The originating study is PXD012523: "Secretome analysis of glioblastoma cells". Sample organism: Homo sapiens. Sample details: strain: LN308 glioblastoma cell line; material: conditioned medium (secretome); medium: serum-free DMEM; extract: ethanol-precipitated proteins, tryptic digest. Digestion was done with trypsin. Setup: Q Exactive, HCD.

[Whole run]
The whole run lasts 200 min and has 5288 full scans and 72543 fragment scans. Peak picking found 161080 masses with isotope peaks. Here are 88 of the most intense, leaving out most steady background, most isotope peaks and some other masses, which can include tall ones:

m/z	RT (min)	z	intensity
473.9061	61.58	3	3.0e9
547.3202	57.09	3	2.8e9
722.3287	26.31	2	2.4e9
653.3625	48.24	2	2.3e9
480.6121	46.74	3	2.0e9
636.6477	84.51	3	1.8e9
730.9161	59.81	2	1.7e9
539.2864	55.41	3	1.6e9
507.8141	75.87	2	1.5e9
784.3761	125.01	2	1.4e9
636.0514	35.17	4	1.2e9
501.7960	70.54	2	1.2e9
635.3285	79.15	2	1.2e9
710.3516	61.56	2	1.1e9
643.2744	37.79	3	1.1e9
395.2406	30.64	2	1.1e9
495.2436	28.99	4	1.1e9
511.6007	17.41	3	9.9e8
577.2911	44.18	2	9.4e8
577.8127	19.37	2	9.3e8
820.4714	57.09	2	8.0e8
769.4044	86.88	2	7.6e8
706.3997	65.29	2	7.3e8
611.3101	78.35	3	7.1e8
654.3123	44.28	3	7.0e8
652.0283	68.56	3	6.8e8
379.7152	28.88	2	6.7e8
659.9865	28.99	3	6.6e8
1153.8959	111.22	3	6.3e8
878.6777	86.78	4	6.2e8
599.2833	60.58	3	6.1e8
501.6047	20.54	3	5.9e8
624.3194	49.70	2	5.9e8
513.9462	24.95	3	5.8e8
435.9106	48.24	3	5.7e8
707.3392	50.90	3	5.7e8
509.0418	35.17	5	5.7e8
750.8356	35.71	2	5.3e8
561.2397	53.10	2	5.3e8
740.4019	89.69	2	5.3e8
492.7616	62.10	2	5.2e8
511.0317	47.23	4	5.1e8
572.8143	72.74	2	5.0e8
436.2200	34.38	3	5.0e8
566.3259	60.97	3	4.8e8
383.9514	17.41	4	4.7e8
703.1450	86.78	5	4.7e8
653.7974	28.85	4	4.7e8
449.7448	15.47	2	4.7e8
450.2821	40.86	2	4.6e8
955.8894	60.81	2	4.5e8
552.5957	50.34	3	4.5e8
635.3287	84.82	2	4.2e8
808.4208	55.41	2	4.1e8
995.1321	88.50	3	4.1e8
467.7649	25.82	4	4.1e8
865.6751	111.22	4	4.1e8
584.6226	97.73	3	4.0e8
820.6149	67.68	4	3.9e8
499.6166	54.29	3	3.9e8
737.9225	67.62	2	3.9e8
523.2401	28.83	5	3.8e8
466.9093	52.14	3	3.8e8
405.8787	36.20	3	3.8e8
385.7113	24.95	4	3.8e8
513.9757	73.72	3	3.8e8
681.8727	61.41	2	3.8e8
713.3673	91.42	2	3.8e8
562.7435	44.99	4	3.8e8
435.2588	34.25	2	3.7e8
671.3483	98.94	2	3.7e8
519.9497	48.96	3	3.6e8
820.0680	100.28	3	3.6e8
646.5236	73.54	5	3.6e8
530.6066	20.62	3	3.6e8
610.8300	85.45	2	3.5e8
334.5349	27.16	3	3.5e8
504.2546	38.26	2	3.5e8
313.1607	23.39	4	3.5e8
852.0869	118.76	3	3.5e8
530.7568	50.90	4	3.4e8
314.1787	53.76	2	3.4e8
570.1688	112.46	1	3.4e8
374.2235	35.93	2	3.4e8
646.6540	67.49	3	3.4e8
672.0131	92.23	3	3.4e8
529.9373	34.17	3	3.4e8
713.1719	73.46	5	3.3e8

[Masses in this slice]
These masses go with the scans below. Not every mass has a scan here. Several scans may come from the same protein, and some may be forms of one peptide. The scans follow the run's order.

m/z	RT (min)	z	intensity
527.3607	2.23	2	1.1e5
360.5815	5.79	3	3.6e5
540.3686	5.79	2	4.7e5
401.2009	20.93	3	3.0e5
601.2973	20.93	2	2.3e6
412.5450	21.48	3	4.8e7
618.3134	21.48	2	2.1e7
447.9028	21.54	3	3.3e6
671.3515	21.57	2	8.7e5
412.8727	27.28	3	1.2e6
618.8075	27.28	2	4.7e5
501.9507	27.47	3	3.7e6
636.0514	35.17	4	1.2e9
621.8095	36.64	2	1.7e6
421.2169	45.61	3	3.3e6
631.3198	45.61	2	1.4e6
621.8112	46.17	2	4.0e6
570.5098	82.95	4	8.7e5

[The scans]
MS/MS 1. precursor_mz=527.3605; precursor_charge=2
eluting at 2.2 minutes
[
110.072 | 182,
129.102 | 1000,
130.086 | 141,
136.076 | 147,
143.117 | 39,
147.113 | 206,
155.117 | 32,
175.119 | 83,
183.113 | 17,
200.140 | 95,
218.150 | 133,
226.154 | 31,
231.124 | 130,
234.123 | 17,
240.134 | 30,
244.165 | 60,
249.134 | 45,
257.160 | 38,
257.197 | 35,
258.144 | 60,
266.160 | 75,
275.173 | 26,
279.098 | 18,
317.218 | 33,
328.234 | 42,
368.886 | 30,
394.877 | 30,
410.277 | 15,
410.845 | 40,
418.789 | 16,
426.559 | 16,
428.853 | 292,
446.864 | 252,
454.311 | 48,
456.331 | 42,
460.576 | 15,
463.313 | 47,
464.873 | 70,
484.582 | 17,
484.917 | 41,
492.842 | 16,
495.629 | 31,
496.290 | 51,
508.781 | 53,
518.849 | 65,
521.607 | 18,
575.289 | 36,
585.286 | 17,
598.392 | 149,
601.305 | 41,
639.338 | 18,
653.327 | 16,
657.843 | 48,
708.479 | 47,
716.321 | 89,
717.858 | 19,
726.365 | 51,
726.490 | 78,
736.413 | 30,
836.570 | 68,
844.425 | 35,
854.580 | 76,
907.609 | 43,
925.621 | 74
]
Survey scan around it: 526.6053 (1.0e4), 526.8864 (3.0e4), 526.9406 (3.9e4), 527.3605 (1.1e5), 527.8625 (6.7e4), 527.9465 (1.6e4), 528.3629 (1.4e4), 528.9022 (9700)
Suggested sequence: KAKKPALVAK, probability 99%
What each peak is:
[
110.072 | 182 ?,
129.102 | 1000 y1-H2O,
130.086 | 141 y1-NH3,
136.076 | 147 ?,
143.117 | 39 ?,
147.113 | 206 y1,
155.117 | 32 ?,
175.119 | 83 ?,
183.113 | 17 b2-NH3,
200.140 | 95 b2,
218.150 | 133 y2,
226.154 | 31 ?,
231.124 | 130 ?,
234.123 | 17 ?,
240.134 | 30 ?,
244.165 | 60 ?,
249.134 | 45 ?,
257.160 | 38 ?,
257.197 | 35 ?,
258.144 | 60 ?,
266.160 | 75 ?,
275.173 | 26 ?,
279.098 | 18 ?,
317.218 | 33 y3,
328.234 | 42 b3,
368.886 | 30 ?,
394.877 | 30 ?,
410.277 | 15 b8-NH3^2+,
410.845 | 40 ?,
418.789 | 16 b8^2+,
426.559 | 16 ?,
428.853 | 292 ?,
446.864 | 252 ?,
454.311 | 48 b9^2+,
456.331 | 42 b4,
460.576 | 15 ?,
463.313 | 47 y9^2+,
464.873 | 70 ?,
484.582 | 17 ?,
484.917 | 41 ?,
492.842 | 16 ?,
495.629 | 31 ?,
496.290 | 51 ?,
508.781 | 53 ?,
518.849 | 65 p-NH3^2+,
521.607 | 18 ?,
575.289 | 36 ?,
585.286 | 17 ?,
598.392 | 149 y6,
601.305 | 41 ?,
639.338 | 18 ?,
653.327 | 16 ?,
657.843 | 48 ?,
708.479 | 47 ?,
716.321 | 89 ?,
717.858 | 19 ?,
726.365 | 51 ?,
726.490 | 78 y7,
736.413 | 30 ?,
836.570 | 68 b8,
844.425 | 35 ?,
854.580 | 76 y8,
907.609 | 43 b9,
925.621 | 74 y9
]

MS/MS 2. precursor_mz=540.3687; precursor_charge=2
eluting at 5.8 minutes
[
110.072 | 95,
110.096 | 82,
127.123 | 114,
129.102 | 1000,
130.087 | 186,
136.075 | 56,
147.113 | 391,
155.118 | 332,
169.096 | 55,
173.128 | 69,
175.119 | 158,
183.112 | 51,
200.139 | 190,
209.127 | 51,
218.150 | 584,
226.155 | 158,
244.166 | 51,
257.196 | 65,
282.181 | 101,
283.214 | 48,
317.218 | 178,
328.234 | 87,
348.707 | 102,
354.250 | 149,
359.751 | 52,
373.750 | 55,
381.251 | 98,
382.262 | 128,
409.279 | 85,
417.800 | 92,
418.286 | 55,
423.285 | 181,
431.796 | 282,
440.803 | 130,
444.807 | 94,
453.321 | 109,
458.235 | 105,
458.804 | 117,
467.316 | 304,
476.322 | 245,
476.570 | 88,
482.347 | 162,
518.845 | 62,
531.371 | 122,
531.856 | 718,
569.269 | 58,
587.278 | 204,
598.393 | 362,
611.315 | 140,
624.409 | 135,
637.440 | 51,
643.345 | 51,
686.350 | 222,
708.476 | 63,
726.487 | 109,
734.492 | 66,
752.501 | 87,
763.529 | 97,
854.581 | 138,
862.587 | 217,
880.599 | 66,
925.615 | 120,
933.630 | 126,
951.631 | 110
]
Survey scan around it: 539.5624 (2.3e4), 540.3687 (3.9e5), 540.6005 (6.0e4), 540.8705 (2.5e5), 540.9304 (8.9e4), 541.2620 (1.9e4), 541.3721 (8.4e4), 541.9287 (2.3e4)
Relative to scan 1, this peptide measures about 26.02 Da heavier. Shared peaks include scan 1's y1, y2, y3, y6, y7, y8 and y9. Shifted by that mass, divided by the ion's charge: scan 1's b2 to 226.155, b3 to 354.250, b4 to 482.347, b8 to 862.587, b8^2+ to 431.796.
Suggested sequence: (+26)-KAKKPALVAK, probability 60%
What each peak is:
[
110.072 | 95 ?,
110.096 | 82 ?,
127.123 | 114 a1,
129.102 | 1000 y1-H2O,
130.087 | 186 y1-NH3,
136.075 | 56 ?,
147.113 | 391 y1,
155.118 | 332 b1,
169.096 | 55 internal-PA,
173.128 | 69 ?,
175.119 | 158 ?,
183.112 | 51 ?,
200.139 | 190 y2-H2O,
209.127 | 51 b2-NH3,
218.150 | 584 y2,
226.155 | 158 b2,
244.166 | 51 ?,
257.196 | 65 internal-KK,
282.181 | 101 internal-PAL,
283.214 | 48 ?,
317.218 | 178 y3,
328.234 | 87 internal-AKK,
348.707 | 102 ?,
354.250 | 149 b3,
359.751 | 52 ?,
373.750 | 55 b7-NH3^2+,
381.251 | 98 internal-PALV,
382.262 | 128 b7^2+,
409.279 | 85 ?,
417.800 | 92 ?,
418.286 | 55 ?,
423.285 | 181 b8-NH3^2+,
431.796 | 282 b8^2+,
440.803 | 130 ?,
444.807 | 94 ?,
453.321 | 109 ?,
458.235 | 105 ?,
458.804 | 117 b9-NH3^2+,
467.316 | 304 b9^2+,
476.322 | 245 ?,
476.570 | 88 ?,
482.347 | 162 b4,
518.845 | 62 ?,
531.371 | 122 ?,
531.856 | 718 p-NH3^2+,
569.269 | 58 ?,
587.278 | 204 ?,
598.393 | 362 y6,
611.315 | 140 ?,
624.409 | 135 ?,
637.440 | 51 ?,
643.345 | 51 ?,
686.350 | 222 ?,
708.476 | 63 ?,
726.487 | 109 y7,
734.492 | 66 ?,
752.501 | 87 ?,
763.529 | 97 ?,
854.581 | 138 y8,
862.587 | 217 b8,
880.599 | 66 ?,
925.615 | 120 y9,
933.630 | 126 b9,
951.631 | 110 ?
]

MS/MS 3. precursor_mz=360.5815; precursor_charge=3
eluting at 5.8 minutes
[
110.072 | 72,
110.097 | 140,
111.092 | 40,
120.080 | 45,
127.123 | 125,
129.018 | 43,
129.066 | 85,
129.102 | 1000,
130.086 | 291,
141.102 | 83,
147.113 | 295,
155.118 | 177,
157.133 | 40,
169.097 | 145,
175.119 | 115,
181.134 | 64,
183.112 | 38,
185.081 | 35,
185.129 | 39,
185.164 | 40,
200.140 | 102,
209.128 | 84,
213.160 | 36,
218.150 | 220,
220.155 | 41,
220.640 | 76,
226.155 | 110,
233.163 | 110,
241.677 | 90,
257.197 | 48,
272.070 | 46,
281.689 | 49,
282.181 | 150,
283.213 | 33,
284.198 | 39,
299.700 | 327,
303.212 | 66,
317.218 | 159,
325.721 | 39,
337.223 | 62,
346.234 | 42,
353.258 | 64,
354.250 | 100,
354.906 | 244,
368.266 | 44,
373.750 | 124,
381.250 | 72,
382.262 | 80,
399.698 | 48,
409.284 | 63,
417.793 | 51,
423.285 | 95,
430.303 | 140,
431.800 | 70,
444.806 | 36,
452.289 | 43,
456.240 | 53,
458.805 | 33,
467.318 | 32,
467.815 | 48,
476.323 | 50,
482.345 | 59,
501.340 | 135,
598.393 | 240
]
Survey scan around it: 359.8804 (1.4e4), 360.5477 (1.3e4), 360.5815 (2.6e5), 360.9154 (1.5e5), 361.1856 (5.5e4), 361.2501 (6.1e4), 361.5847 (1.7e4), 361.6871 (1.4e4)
Against scan 1, this peptide measures about 26.02 Da heavier. Shared peaks include that scan's y1, y2, y3 and y6. Moved by the same mass, divided by the ion's charge: that scan's b2 to 226.155, b3 to 354.250, b4 to 482.345, b8^2+ to 431.800, b9^2+ to 467.318.
Suggested sequence: (+26)-KAKKPALVAK, probability 85%
What each peak is:
[
110.072 | 72 ?,
110.097 | 140 ?,
111.092 | 40 ?,
120.080 | 45 ?,
127.123 | 125 a1,
129.018 | 43 ?,
129.066 | 85 ?,
129.102 | 1000 y1-H2O,
130.086 | 291 y1-NH3,
141.102 | 83 internal-PA-CO,
147.113 | 295 y1,
155.118 | 177 b1,
157.133 | 40 internal-AL-CO,
169.097 | 145 internal-PA,
175.119 | 115 ?,
181.134 | 64 ?,
183.112 | 38 ?,
185.081 | 35 ?,
185.129 | 39 internal-AL,
185.164 | 40 internal-LV-CO,
200.140 | 102 y2-H2O,
209.128 | 84 b2-NH3,
213.160 | 36 internal-LV,
218.150 | 220 y2,
220.155 | 41 ?,
220.640 | 76 ?,
226.155 | 110 b2,
233.163 | 110 b4-NH3^2+,
241.677 | 90 b4^2+,
257.197 | 48 internal-KK,
272.070 | 46 ?,
281.689 | 49 b5-NH3^2+,
282.181 | 150 internal-PAL,
283.213 | 33 ?,
284.198 | 39 internal-ALV,
299.700 | 327 y6^2+,
303.212 | 66 ?,
317.218 | 159 y3,
325.721 | 39 b6^2+,
337.223 | 62 b3-NH3,
346.234 | 42 ?,
353.258 | 64 ?,
354.250 | 100 b3,
354.906 | 244 p-NH3^3+,
368.266 | 44 ?,
373.750 | 124 b7-NH3^2+,
381.250 | 72 internal-PALV,
382.262 | 80 b7^2+,
399.698 | 48 ?,
409.284 | 63 ?,
417.793 | 51 ?,
423.285 | 95 b8-NH3^2+,
430.303 | 140 y4,
431.800 | 70 b8^2+,
444.806 | 36 ?,
452.289 | 43 internal-PALVA,
456.240 | 53 ?,
458.805 | 33 b9-NH3^2+,
467.318 | 32 b9^2+,
467.815 | 48 ?,
476.323 | 50 ?,
482.345 | 59 b4,
501.340 | 135 y5,
598.393 | 240 y6
]

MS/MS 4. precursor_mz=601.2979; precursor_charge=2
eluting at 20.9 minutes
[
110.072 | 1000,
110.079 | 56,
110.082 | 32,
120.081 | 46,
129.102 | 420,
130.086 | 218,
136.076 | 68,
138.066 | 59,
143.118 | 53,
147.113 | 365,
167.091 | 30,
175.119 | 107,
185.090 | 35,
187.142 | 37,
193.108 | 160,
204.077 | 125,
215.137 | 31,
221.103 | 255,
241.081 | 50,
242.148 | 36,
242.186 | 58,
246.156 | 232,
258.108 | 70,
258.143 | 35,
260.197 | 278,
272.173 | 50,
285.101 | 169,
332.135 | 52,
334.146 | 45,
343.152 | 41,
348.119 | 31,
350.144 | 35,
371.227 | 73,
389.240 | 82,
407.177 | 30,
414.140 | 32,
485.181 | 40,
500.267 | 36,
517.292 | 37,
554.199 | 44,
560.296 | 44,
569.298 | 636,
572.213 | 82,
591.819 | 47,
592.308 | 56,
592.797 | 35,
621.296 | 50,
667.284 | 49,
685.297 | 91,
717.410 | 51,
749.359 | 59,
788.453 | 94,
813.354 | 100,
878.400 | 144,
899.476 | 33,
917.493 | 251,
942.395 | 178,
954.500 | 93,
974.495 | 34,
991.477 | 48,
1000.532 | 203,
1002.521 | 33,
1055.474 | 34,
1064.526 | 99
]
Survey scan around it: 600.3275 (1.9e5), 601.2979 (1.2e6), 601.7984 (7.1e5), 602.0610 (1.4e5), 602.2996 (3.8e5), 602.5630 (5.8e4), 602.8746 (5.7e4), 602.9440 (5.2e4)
Suggested sequence: HM(ox)EASLQELK, probability 99%
What each peak is:
[
110.072 | 1000 imm(H),
110.079 | 56 ?,
110.082 | 32 ?,
120.081 | 46 ?,
129.102 | 420 y1-H2O,
130.086 | 218 y1-NH3,
136.076 | 68 ?,
138.066 | 59 ?,
143.118 | 53 ?,
147.113 | 365 y1,
167.091 | 30 ?,
175.119 | 107 ?,
185.090 | 35 ?,
187.142 | 37 ?,
193.108 | 160 ?,
204.077 | 125 ?,
215.137 | 31 ?,
221.103 | 255 b2-CH4SO,
241.081 | 50 ?,
242.148 | 36 internal-LQ,
242.186 | 58 y2-H2O,
246.156 | 232 ?,
258.108 | 70 internal-QE,
258.143 | 35 ?,
260.197 | 278 y2,
272.173 | 50 ?,
285.101 | 169 b2,
332.135 | 52 ?,
334.146 | 45 b6-H2O^2+,
343.152 | 41 b6^2+,
348.119 | 31 internal-M(ox)EA,
350.144 | 35 b3-CH4SO,
371.227 | 73 y3-H2O,
389.240 | 82 y3,
407.177 | 30 b7^2+,
414.140 | 32 b3,
485.181 | 40 b4,
500.267 | 36 y4-NH3,
517.292 | 37 y4,
554.199 | 44 b5-H2O,
560.296 | 44 ?,
569.298 | 636 p-CH4SO^2+,
572.213 | 82 b5,
591.819 | 47 ?,
592.308 | 56 ?,
592.797 | 35 ?,
621.296 | 50 b6-CH4SO,
667.284 | 49 b6-H2O,
685.297 | 91 b6,
717.410 | 51 y6,
749.359 | 59 b7-CH4SO,
788.453 | 94 y7,
813.354 | 100 b7,
878.400 | 144 b8-CH4SO,
899.476 | 33 y8-H2O,
917.493 | 251 y8,
942.395 | 178 b8,
954.500 | 93 ?,
974.495 | 34 ?,
991.477 | 48 b9-CH4SO,
1000.532 | 203 y9-CH4SO,
1002.521 | 33 ?,
1055.474 | 34 b9,
1064.526 | 99 y9
]

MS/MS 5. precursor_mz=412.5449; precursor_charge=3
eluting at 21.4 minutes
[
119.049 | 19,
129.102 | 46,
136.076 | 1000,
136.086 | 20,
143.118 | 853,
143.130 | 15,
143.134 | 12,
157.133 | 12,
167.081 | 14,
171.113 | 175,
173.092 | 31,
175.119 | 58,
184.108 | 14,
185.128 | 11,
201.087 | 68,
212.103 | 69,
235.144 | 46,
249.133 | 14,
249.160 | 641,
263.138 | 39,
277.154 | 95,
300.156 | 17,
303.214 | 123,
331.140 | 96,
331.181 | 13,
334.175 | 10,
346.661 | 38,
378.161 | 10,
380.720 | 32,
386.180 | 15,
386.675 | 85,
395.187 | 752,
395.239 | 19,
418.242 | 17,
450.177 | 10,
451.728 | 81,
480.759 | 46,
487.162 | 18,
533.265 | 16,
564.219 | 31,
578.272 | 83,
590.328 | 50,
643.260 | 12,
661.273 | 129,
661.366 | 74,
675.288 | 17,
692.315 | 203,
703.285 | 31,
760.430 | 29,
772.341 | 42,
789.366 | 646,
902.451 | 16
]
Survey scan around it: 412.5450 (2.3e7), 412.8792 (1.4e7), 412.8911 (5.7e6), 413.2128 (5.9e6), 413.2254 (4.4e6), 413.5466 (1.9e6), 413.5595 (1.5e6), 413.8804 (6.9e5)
Suggested sequence: AVYLPNC(cam)DRK, probability 99%
What each peak is:
[
119.049 | 19 ?,
129.102 | 46 y1-H2O,
136.076 | 1000 imm(Y),
136.086 | 20 ?,
143.118 | 853 a2,
143.130 | 15 ?,
143.134 | 12 ?,
157.133 | 12 ?,
167.081 | 14 ?,
171.113 | 175 b2,
173.092 | 31 ?,
175.119 | 58 ?,
184.108 | 14 internal-PN-CO,
185.128 | 11 ?,
201.087 | 68 ?,
212.103 | 69 internal-PN,
235.144 | 46 internal-VY-CO,
249.133 | 14 ?,
249.160 | 641 internal-YL-CO,
263.138 | 39 internal-VY,
277.154 | 95 internal-YL,
300.156 | 17 ?,
303.214 | 123 y2,
331.140 | 96 ?,
331.181 | 13 ?,
334.175 | 10 b3,
346.661 | 38 y5^2+,
378.161 | 10 ?,
380.720 | 32 ?,
386.180 | 15 y6-H2O^2+,
386.675 | 85 y6-NH3^2+,
395.187 | 752 y6^2+,
395.239 | 19 ?,
418.242 | 17 y3,
450.177 | 10 ?,
451.728 | 81 y7^2+,
480.759 | 46 ?,
487.162 | 18 internal-PNC(cam)D,
533.265 | 16 y8^2+,
564.219 | 31 ?,
578.272 | 83 y4,
590.328 | 50 ?,
643.260 | 12 internal-PNC(cam)DR,
661.273 | 129 ?,
661.366 | 74 ?,
675.288 | 17 y5-NH3,
692.315 | 203 y5,
703.285 | 31 ?,
760.430 | 29 ?,
772.341 | 42 y6-NH3,
789.366 | 646 y6,
902.451 | 16 y7
]

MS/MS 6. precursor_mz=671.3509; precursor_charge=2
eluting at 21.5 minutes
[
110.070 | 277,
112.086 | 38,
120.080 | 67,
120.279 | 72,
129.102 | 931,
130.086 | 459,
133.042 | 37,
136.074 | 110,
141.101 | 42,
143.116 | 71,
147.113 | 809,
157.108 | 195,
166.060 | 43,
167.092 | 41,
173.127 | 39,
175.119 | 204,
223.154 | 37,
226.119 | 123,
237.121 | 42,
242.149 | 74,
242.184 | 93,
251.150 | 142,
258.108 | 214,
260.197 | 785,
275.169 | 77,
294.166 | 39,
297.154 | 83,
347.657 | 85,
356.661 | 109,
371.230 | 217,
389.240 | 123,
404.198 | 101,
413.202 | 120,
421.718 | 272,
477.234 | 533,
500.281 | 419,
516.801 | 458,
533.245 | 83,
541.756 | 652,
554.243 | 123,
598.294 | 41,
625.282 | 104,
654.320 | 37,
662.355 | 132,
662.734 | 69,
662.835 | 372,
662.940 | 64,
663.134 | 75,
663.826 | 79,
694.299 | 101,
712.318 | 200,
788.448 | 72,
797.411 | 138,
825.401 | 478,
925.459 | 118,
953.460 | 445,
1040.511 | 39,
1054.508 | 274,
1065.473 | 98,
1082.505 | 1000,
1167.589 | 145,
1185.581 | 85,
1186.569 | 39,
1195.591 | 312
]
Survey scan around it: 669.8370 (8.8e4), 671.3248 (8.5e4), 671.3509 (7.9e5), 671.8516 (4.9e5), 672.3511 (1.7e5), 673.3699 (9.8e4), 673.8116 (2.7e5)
Relative to scan 4, the neutral mass is about 140.11 Da heavier. The peaks in common include scan 4's y1, y2, y3 and y7. Shifted by that mass, divided by the ion's charge: that scan's b3 to 554.243 (b4 here), b4 to 625.282 (b5 here), b5 to 712.318 (b6 here), b6 to 825.401 (b7 here), b6^2+ to 413.202 (b7^2+ here).
Suggested sequence: RHMEASLQELK, probability 99%
What each peak is:
[
110.070 | 277 imm(H),
112.086 | 38 imm(R-NH3),
120.080 | 67 ?,
120.279 | 72 ?,
129.102 | 931 y1-H2O,
130.086 | 459 y1-NH3,
133.042 | 37 ?,
136.074 | 110 ?,
141.101 | 42 ?,
143.116 | 71 ?,
147.113 | 809 y1,
157.108 | 195 ?,
166.060 | 43 ?,
167.092 | 41 ?,
173.127 | 39 ?,
175.119 | 204 ?,
223.154 | 37 ?,
226.119 | 123 ?,
237.121 | 42 ?,
242.149 | 74 internal-LQ,
242.184 | 93 y2-H2O,
251.150 | 142 ?,
258.108 | 214 internal-QE,
260.197 | 785 y2,
275.169 | 77 ?,
294.166 | 39 b2,
297.154 | 83 ?,
347.657 | 85 b6-H2O^2+,
356.661 | 109 b6^2+,
371.230 | 217 y3-H2O,
389.240 | 123 y3,
404.198 | 101 b7-H2O^2+,
413.202 | 120 b7^2+,
421.718 | 272 ?,
477.234 | 533 b8^2+,
500.281 | 419 y4-NH3,
516.801 | 458 ?,
533.245 | 83 b9-NH3^2+,
541.756 | 652 b9^2+,
554.243 | 123 b4,
598.294 | 41 b10^2+,
625.282 | 104 b5,
654.320 | 37 ?,
662.355 | 132 p-H2O^2+,
662.734 | 69 ?,
662.835 | 372 p-NH3^2+,
662.940 | 64 ?,
663.134 | 75 ?,
663.826 | 79 ?,
694.299 | 101 b6-H2O,
712.318 | 200 b6,
788.448 | 72 y7,
797.411 | 138 a7,
825.401 | 478 b7,
925.459 | 118 a8,
953.460 | 445 b8,
1040.511 | 39 ?,
1054.508 | 274 a9,
1065.473 | 98 b9-NH3,
1082.505 | 1000 b9,
1167.589 | 145 y10-H2O,
1185.581 | 85 y10,
1186.569 | 39 ?,
1195.591 | 312 b10
]

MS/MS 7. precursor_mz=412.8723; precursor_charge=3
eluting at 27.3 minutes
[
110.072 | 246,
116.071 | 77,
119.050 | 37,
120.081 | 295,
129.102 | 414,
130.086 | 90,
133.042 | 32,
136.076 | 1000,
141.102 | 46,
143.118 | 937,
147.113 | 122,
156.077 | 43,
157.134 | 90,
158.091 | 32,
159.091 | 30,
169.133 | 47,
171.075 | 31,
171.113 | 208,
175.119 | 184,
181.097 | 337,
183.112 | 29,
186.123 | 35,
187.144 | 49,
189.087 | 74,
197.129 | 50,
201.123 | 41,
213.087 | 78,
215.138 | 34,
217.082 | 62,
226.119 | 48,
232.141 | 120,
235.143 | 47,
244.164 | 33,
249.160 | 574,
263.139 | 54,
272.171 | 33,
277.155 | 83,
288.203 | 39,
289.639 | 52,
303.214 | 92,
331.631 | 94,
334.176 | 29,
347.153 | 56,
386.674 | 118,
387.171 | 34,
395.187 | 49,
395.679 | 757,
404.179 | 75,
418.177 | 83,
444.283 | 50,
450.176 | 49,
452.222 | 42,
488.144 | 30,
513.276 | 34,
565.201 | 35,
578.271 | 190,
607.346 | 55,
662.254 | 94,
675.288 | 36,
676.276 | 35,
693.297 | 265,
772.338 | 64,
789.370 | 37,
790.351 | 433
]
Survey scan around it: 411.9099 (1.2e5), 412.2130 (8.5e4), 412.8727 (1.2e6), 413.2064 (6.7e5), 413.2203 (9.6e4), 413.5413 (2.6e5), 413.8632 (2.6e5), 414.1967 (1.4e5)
Compared with scan 5, this peptide measures about 0.98 Da heavier. Shared peaks include scan 5's b2, b3, y2 and y4. Moved by the same mass, divided by the ion's charge: scan 5's y5 to 693.297, y5^2+ to 347.153, y6 to 790.351, y6^2+ to 395.679, y7^2+ to 452.222.
Suggested sequence: AVYLPN(deam)C(cam)DRK, probability 99%
What each peak is:
[
110.072 | 246 ?,
116.071 | 77 ?,
119.050 | 37 ?,
120.081 | 295 ?,
129.102 | 414 y1-H2O,
130.086 | 90 y1-NH3,
133.042 | 32 imm(C(cam)),
136.076 | 1000 imm(Y),
141.102 | 46 ?,
143.118 | 937 a2,
147.113 | 122 y1,
156.077 | 43 ?,
157.134 | 90 ?,
158.091 | 32 ?,
159.091 | 30 ?,
169.133 | 47 ?,
171.075 | 31 ?,
171.113 | 208 b2,
175.119 | 184 ?,
181.097 | 337 ?,
183.112 | 29 ?,
186.123 | 35 ?,
187.144 | 49 ?,
189.087 | 74 ?,
197.129 | 50 ?,
201.123 | 41 ?,
213.087 | 78 internal-PN(deam),
215.138 | 34 ?,
217.082 | 62 ?,
226.119 | 48 ?,
232.141 | 120 ?,
235.143 | 47 internal-VY-CO,
244.164 | 33 ?,
249.160 | 574 internal-YL-CO,
263.139 | 54 internal-VY,
272.171 | 33 ?,
277.155 | 83 internal-YL,
288.203 | 39 ?,
289.639 | 52 y4^2+,
303.214 | 92 y2,
331.631 | 94 ?,
334.176 | 29 b3,
347.153 | 56 y5^2+,
386.674 | 118 y6-H2O^2+,
387.171 | 34 ?,
395.187 | 49 ?,
395.679 | 757 y6^2+,
404.179 | 75 ?,
418.177 | 83 ?,
444.283 | 50 ?,
450.176 | 49 ?,
452.222 | 42 y7^2+,
488.144 | 30 internal-PN(deam)C(cam)D,
513.276 | 34 ?,
565.201 | 35 ?,
578.271 | 190 y4,
607.346 | 55 ?,
662.254 | 94 ?,
675.288 | 36 y5-H2O,
676.276 | 35 y5-NH3,
693.297 | 265 y5,
772.338 | 64 y6-H2O,
789.370 | 37 ?,
790.351 | 433 y6
]

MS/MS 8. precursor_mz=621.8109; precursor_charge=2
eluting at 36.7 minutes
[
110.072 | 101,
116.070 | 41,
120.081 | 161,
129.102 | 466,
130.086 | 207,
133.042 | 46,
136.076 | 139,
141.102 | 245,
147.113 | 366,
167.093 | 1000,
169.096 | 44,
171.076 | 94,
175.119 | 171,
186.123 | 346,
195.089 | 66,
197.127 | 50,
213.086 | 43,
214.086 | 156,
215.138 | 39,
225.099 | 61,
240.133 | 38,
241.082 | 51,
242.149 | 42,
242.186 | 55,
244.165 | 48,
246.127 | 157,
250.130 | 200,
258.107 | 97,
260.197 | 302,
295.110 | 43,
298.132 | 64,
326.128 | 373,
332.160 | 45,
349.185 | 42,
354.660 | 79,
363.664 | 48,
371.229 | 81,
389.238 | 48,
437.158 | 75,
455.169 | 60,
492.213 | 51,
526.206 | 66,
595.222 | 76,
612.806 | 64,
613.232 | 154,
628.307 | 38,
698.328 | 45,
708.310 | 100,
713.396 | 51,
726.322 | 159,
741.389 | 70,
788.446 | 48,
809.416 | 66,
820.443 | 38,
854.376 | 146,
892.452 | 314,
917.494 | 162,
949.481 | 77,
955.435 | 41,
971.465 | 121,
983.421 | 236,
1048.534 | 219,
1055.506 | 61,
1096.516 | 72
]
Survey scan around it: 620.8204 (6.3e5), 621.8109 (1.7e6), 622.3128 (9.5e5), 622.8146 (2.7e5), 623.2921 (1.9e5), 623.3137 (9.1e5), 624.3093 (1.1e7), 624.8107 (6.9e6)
Against scan 4, this peptide measures about 41.03 Da heavier. Shared peaks include scan 4's y1, y2, y3, y7 and y8. Moved by the same mass: scan 4's b2 to 326.128, b3 to 455.169, b4 to 526.206, b5 to 613.232, b6 to 726.322.
Suggested sequence: H(cam)MEASLQELK, probability 80%; (cam)-HMEASLQELK, probability 10%
Too few site-determining ions to place the modification firmly.
What each peak is, taking the likeliest candidate:
[
110.072 | 101 imm(H),
116.070 | 41 ?,
120.081 | 161 ?,
129.102 | 466 y1-H2O,
130.086 | 207 y1-NH3,
133.042 | 46 ?,
136.076 | 139 ?,
141.102 | 245 ?,
147.113 | 366 y1,
167.093 | 1000 a1,
169.096 | 44 ?,
171.076 | 94 ?,
175.119 | 171 ?,
186.123 | 346 ?,
195.089 | 66 ?,
197.127 | 50 ?,
213.086 | 43 ?,
214.086 | 156 ?,
215.138 | 39 ?,
225.099 | 61 ?,
240.133 | 38 ?,
241.082 | 51 ?,
242.149 | 42 internal-LQ,
242.186 | 55 y2-H2O,
244.165 | 48 ?,
246.127 | 157 ?,
250.130 | 200 ?,
258.107 | 97 internal-QE,
260.197 | 302 y2,
295.110 | 43 ?,
298.132 | 64 a2,
326.128 | 373 b2,
332.160 | 45 ?,
349.185 | 42 ?,
354.660 | 79 b6-H2O^2+,
363.664 | 48 b6^2+,
371.229 | 81 y3-H2O,
389.238 | 48 y3,
437.158 | 75 b3-H2O,
455.169 | 60 b3,
492.213 | 51 b8^2+,
526.206 | 66 b4,
595.222 | 76 b5-H2O,
612.806 | 64 p-H2O^2+,
613.232 | 154 b5,
628.307 | 38 ?,
698.328 | 45 a6,
708.310 | 100 b6-H2O,
713.396 | 51 ?,
726.322 | 159 b6,
741.389 | 70 ?,
788.446 | 48 y7,
809.416 | 66 ?,
820.443 | 38 ?,
854.376 | 146 b7,
892.452 | 314 ?,
917.494 | 162 y8,
949.481 | 77 ?,
955.435 | 41 ?,
971.465 | 121 ?,
983.421 | 236 b8,
1048.534 | 219 y9,
1055.506 | 61 ?,
1096.516 | 72 b9
]

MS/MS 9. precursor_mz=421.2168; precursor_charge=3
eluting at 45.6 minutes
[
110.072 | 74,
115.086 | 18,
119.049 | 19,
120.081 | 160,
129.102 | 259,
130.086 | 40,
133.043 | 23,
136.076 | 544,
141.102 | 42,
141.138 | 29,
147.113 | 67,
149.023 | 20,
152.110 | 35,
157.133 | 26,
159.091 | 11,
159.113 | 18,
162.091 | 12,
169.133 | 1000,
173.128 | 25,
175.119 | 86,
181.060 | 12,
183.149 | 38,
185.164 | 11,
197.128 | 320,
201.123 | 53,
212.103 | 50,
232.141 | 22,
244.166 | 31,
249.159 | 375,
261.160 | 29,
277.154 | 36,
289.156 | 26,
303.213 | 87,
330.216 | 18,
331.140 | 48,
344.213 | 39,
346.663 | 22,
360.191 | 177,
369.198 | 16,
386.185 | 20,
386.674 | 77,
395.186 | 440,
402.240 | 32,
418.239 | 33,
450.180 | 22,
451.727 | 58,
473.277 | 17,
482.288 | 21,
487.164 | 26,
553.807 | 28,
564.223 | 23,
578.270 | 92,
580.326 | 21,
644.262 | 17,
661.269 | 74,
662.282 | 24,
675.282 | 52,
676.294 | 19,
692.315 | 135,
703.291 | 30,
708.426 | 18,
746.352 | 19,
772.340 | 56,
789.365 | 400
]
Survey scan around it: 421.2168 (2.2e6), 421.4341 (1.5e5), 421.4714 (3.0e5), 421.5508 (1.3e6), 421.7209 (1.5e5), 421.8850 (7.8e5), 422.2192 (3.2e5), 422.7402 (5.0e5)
Against scan 5, this peptide measures about 26.02 Da heavier. Recurring here: that scan's y2, y3, y4, y5, y5^2+, y6, y6^2+ and y7^2+. Shifted by that mass: that scan's b2 to 197.128, b3 to 360.191.
Suggested sequence: (+26)-AVYLPNC(cam)DRK, probability 85%
What each peak is:
[
110.072 | 74 ?,
115.086 | 18 ?,
119.049 | 19 ?,
120.081 | 160 ?,
129.102 | 259 y1-H2O,
130.086 | 40 y1-NH3,
133.043 | 23 imm(C(cam)),
136.076 | 544 imm(Y),
141.102 | 42 ?,
141.138 | 29 ?,
147.113 | 67 y1,
149.023 | 20 ?,
152.110 | 35 y2^2+,
157.133 | 26 ?,
159.091 | 11 ?,
159.113 | 18 ?,
162.091 | 12 ?,
169.133 | 1000 a2,
173.128 | 25 ?,
175.119 | 86 ?,
181.060 | 12 ?,
183.149 | 38 ?,
185.164 | 11 ?,
197.128 | 320 b2,
201.123 | 53 ?,
212.103 | 50 internal-PN,
232.141 | 22 ?,
244.166 | 31 ?,
249.159 | 375 internal-YL-CO,
261.160 | 29 ?,
277.154 | 36 internal-YL,
289.156 | 26 ?,
303.213 | 87 y2,
330.216 | 18 ?,
331.140 | 48 ?,
344.213 | 39 ?,
346.663 | 22 y5^2+,
360.191 | 177 b3,
369.198 | 16 ?,
386.185 | 20 y6-H2O^2+,
386.674 | 77 y6-NH3^2+,
395.186 | 440 y6^2+,
402.240 | 32 ?,
418.239 | 33 y3,
450.180 | 22 ?,
451.727 | 58 y7^2+,
473.277 | 17 b4,
482.288 | 21 ?,
487.164 | 26 ?,
553.807 | 28 ?,
564.223 | 23 ?,
578.270 | 92 y4,
580.326 | 21 ?,
644.262 | 17 ?,
661.269 | 74 ?,
662.282 | 24 ?,
675.282 | 52 y5-NH3,
676.294 | 19 ?,
692.315 | 135 y5,
703.291 | 30 ?,
708.426 | 18 ?,
746.352 | 19 ?,
772.340 | 56 y6-NH3,
789.365 | 400 y6
]

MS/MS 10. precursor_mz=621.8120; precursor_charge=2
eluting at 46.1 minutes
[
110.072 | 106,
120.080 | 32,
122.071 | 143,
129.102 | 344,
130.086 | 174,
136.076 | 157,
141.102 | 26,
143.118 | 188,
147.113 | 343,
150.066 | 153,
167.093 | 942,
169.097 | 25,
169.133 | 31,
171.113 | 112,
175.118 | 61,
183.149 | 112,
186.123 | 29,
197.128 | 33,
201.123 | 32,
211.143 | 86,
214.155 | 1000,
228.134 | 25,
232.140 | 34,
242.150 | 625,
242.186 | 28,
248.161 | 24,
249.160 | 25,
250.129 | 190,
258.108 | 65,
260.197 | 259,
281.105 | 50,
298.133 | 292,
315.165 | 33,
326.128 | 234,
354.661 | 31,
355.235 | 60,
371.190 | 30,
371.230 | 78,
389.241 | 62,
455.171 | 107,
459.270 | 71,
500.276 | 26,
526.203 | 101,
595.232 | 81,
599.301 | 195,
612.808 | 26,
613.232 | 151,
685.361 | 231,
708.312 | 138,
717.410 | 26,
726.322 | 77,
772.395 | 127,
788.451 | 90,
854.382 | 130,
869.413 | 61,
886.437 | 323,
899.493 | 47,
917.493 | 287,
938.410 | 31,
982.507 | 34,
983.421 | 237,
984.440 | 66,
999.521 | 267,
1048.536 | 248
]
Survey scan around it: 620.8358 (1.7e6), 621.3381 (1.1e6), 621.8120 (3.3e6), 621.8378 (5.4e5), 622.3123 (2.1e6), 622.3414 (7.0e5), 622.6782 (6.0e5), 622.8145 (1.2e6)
Compared with scan 4, the neutral mass is about 41.03 Da heavier. Shared peaks include that scan's y1, y2, y3, y6, y7 and y8. Moved by the same mass: that scan's b2 to 326.128, b3 to 455.171, b4 to 526.203, b6 to 726.322, b7 to 854.382.
Suggested sequence: H(cam)MEASLQELK, probability 50%; (cam)-HMEASLQELK, probability 35%
Too few site-determining ions to place the modification firmly.
What each peak is, taking the likeliest candidate:
[
110.072 | 106 imm(H),
120.080 | 32 ?,
122.071 | 143 ?,
129.102 | 344 y1-H2O,
130.086 | 174 y1-NH3,
136.076 | 157 ?,
141.102 | 26 ?,
143.118 | 188 ?,
147.113 | 343 y1,
150.066 | 153 ?,
167.093 | 942 a1,
169.097 | 25 ?,
169.133 | 31 ?,
171.113 | 112 ?,
175.118 | 61 ?,
183.149 | 112 ?,
186.123 | 29 ?,
197.128 | 33 ?,
201.123 | 32 internal-SL,
211.143 | 86 ?,
214.155 | 1000 internal-LQ-CO,
228.134 | 25 ?,
232.140 | 34 ?,
242.150 | 625 internal-LQ,
242.186 | 28 y2-H2O,
248.161 | 24 ?,
249.160 | 25 ?,
250.129 | 190 ?,
258.108 | 65 internal-QE,
260.197 | 259 y2,
281.105 | 50 ?,
298.133 | 292 a2,
315.165 | 33 ?,
326.128 | 234 b2,
354.661 | 31 b6-H2O^2+,
355.235 | 60 ?,
371.190 | 30 internal-LQE,
371.230 | 78 y3-H2O,
389.241 | 62 y3,
455.171 | 107 b3,
459.270 | 71 ?,
500.276 | 26 ?,
526.203 | 101 b4,
595.232 | 81 b5-H2O,
599.301 | 195 ?,
612.808 | 26 p-H2O^2+,
613.232 | 151 ?,
685.361 | 231 ?,
708.312 | 138 b6-H2O,
717.410 | 26 y6,
726.322 | 77 b6,
772.395 | 127 ?,
788.451 | 90 y7,
854.382 | 130 b7,
869.413 | 61 ?,
886.437 | 323 ?,
899.493 | 47 ?,
917.493 | 287 y8,
938.410 | 31 ?,
982.507 | 34 ?,
983.421 | 237 b8,
984.440 | 66 ?,
999.521 | 267 ?,
1048.536 | 248 y9
]

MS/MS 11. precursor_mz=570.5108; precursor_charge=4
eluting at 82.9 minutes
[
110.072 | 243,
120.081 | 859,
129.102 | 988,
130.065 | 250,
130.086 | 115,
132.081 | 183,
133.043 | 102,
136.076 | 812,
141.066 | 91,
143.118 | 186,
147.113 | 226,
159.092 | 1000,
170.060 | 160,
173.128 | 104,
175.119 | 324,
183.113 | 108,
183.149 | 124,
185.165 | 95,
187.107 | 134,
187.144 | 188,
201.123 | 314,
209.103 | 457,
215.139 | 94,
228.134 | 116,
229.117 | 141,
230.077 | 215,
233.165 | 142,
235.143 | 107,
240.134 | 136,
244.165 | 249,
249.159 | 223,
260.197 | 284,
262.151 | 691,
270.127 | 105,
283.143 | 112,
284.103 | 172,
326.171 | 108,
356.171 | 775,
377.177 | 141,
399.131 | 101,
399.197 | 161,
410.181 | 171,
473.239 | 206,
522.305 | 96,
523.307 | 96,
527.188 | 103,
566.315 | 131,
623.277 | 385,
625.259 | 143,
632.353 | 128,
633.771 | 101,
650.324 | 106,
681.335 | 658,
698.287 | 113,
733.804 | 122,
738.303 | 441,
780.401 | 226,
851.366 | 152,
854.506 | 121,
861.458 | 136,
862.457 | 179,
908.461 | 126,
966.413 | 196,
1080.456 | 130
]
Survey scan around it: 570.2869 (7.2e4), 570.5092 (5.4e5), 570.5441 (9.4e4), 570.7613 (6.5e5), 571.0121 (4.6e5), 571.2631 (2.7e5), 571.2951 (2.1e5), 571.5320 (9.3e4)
Suggested sequence: unknown

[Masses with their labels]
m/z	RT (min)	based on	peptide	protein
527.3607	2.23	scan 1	KAKKPALVAK	EEF1D (or a close relative)
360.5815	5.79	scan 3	(+26)-KAKKPALVAK	EEF1D (or a close relative)
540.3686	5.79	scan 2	(+26)-KAKKPALVAK (uncertain)	EEF1D (or a close relative), if the peptide is right
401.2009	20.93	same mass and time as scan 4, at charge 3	HM(ox)EASLQELK	IGFBP5
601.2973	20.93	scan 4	HM(ox)EASLQELK	IGFBP5
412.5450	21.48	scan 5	AVYLPNC(cam)DRK	IGFBP5
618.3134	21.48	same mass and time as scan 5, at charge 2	AVYLPNC(cam)DRK	IGFBP5
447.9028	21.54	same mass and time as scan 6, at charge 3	RHMEASLQELK	IGFBP5
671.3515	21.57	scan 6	RHMEASLQELK	IGFBP5
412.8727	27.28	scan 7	AVYLPN(deam)C(cam)DRK	IGFBP5
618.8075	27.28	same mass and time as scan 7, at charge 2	AVYLPN(deam)C(cam)DRK	IGFBP5
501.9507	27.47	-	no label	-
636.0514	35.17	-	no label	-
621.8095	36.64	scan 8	H(cam)MEASLQELK (site uncertain)	IGFBP5
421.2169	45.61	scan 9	(+26)-AVYLPNC(cam)DRK	IGFBP5
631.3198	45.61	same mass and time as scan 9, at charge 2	(+26)-AVYLPNC(cam)DRK	IGFBP5
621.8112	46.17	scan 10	H(cam)MEASLQELK (site uncertain)	IGFBP5
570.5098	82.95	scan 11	no label	-

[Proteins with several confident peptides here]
- Scans 4, 5, 6, 7, 8, 9 and 10: 3 peptides of Insulin-like growth factor-binding protein 5 (IGFBP5, P24593). These scans cover residues 194-204 and 213-222 of its 272 residues.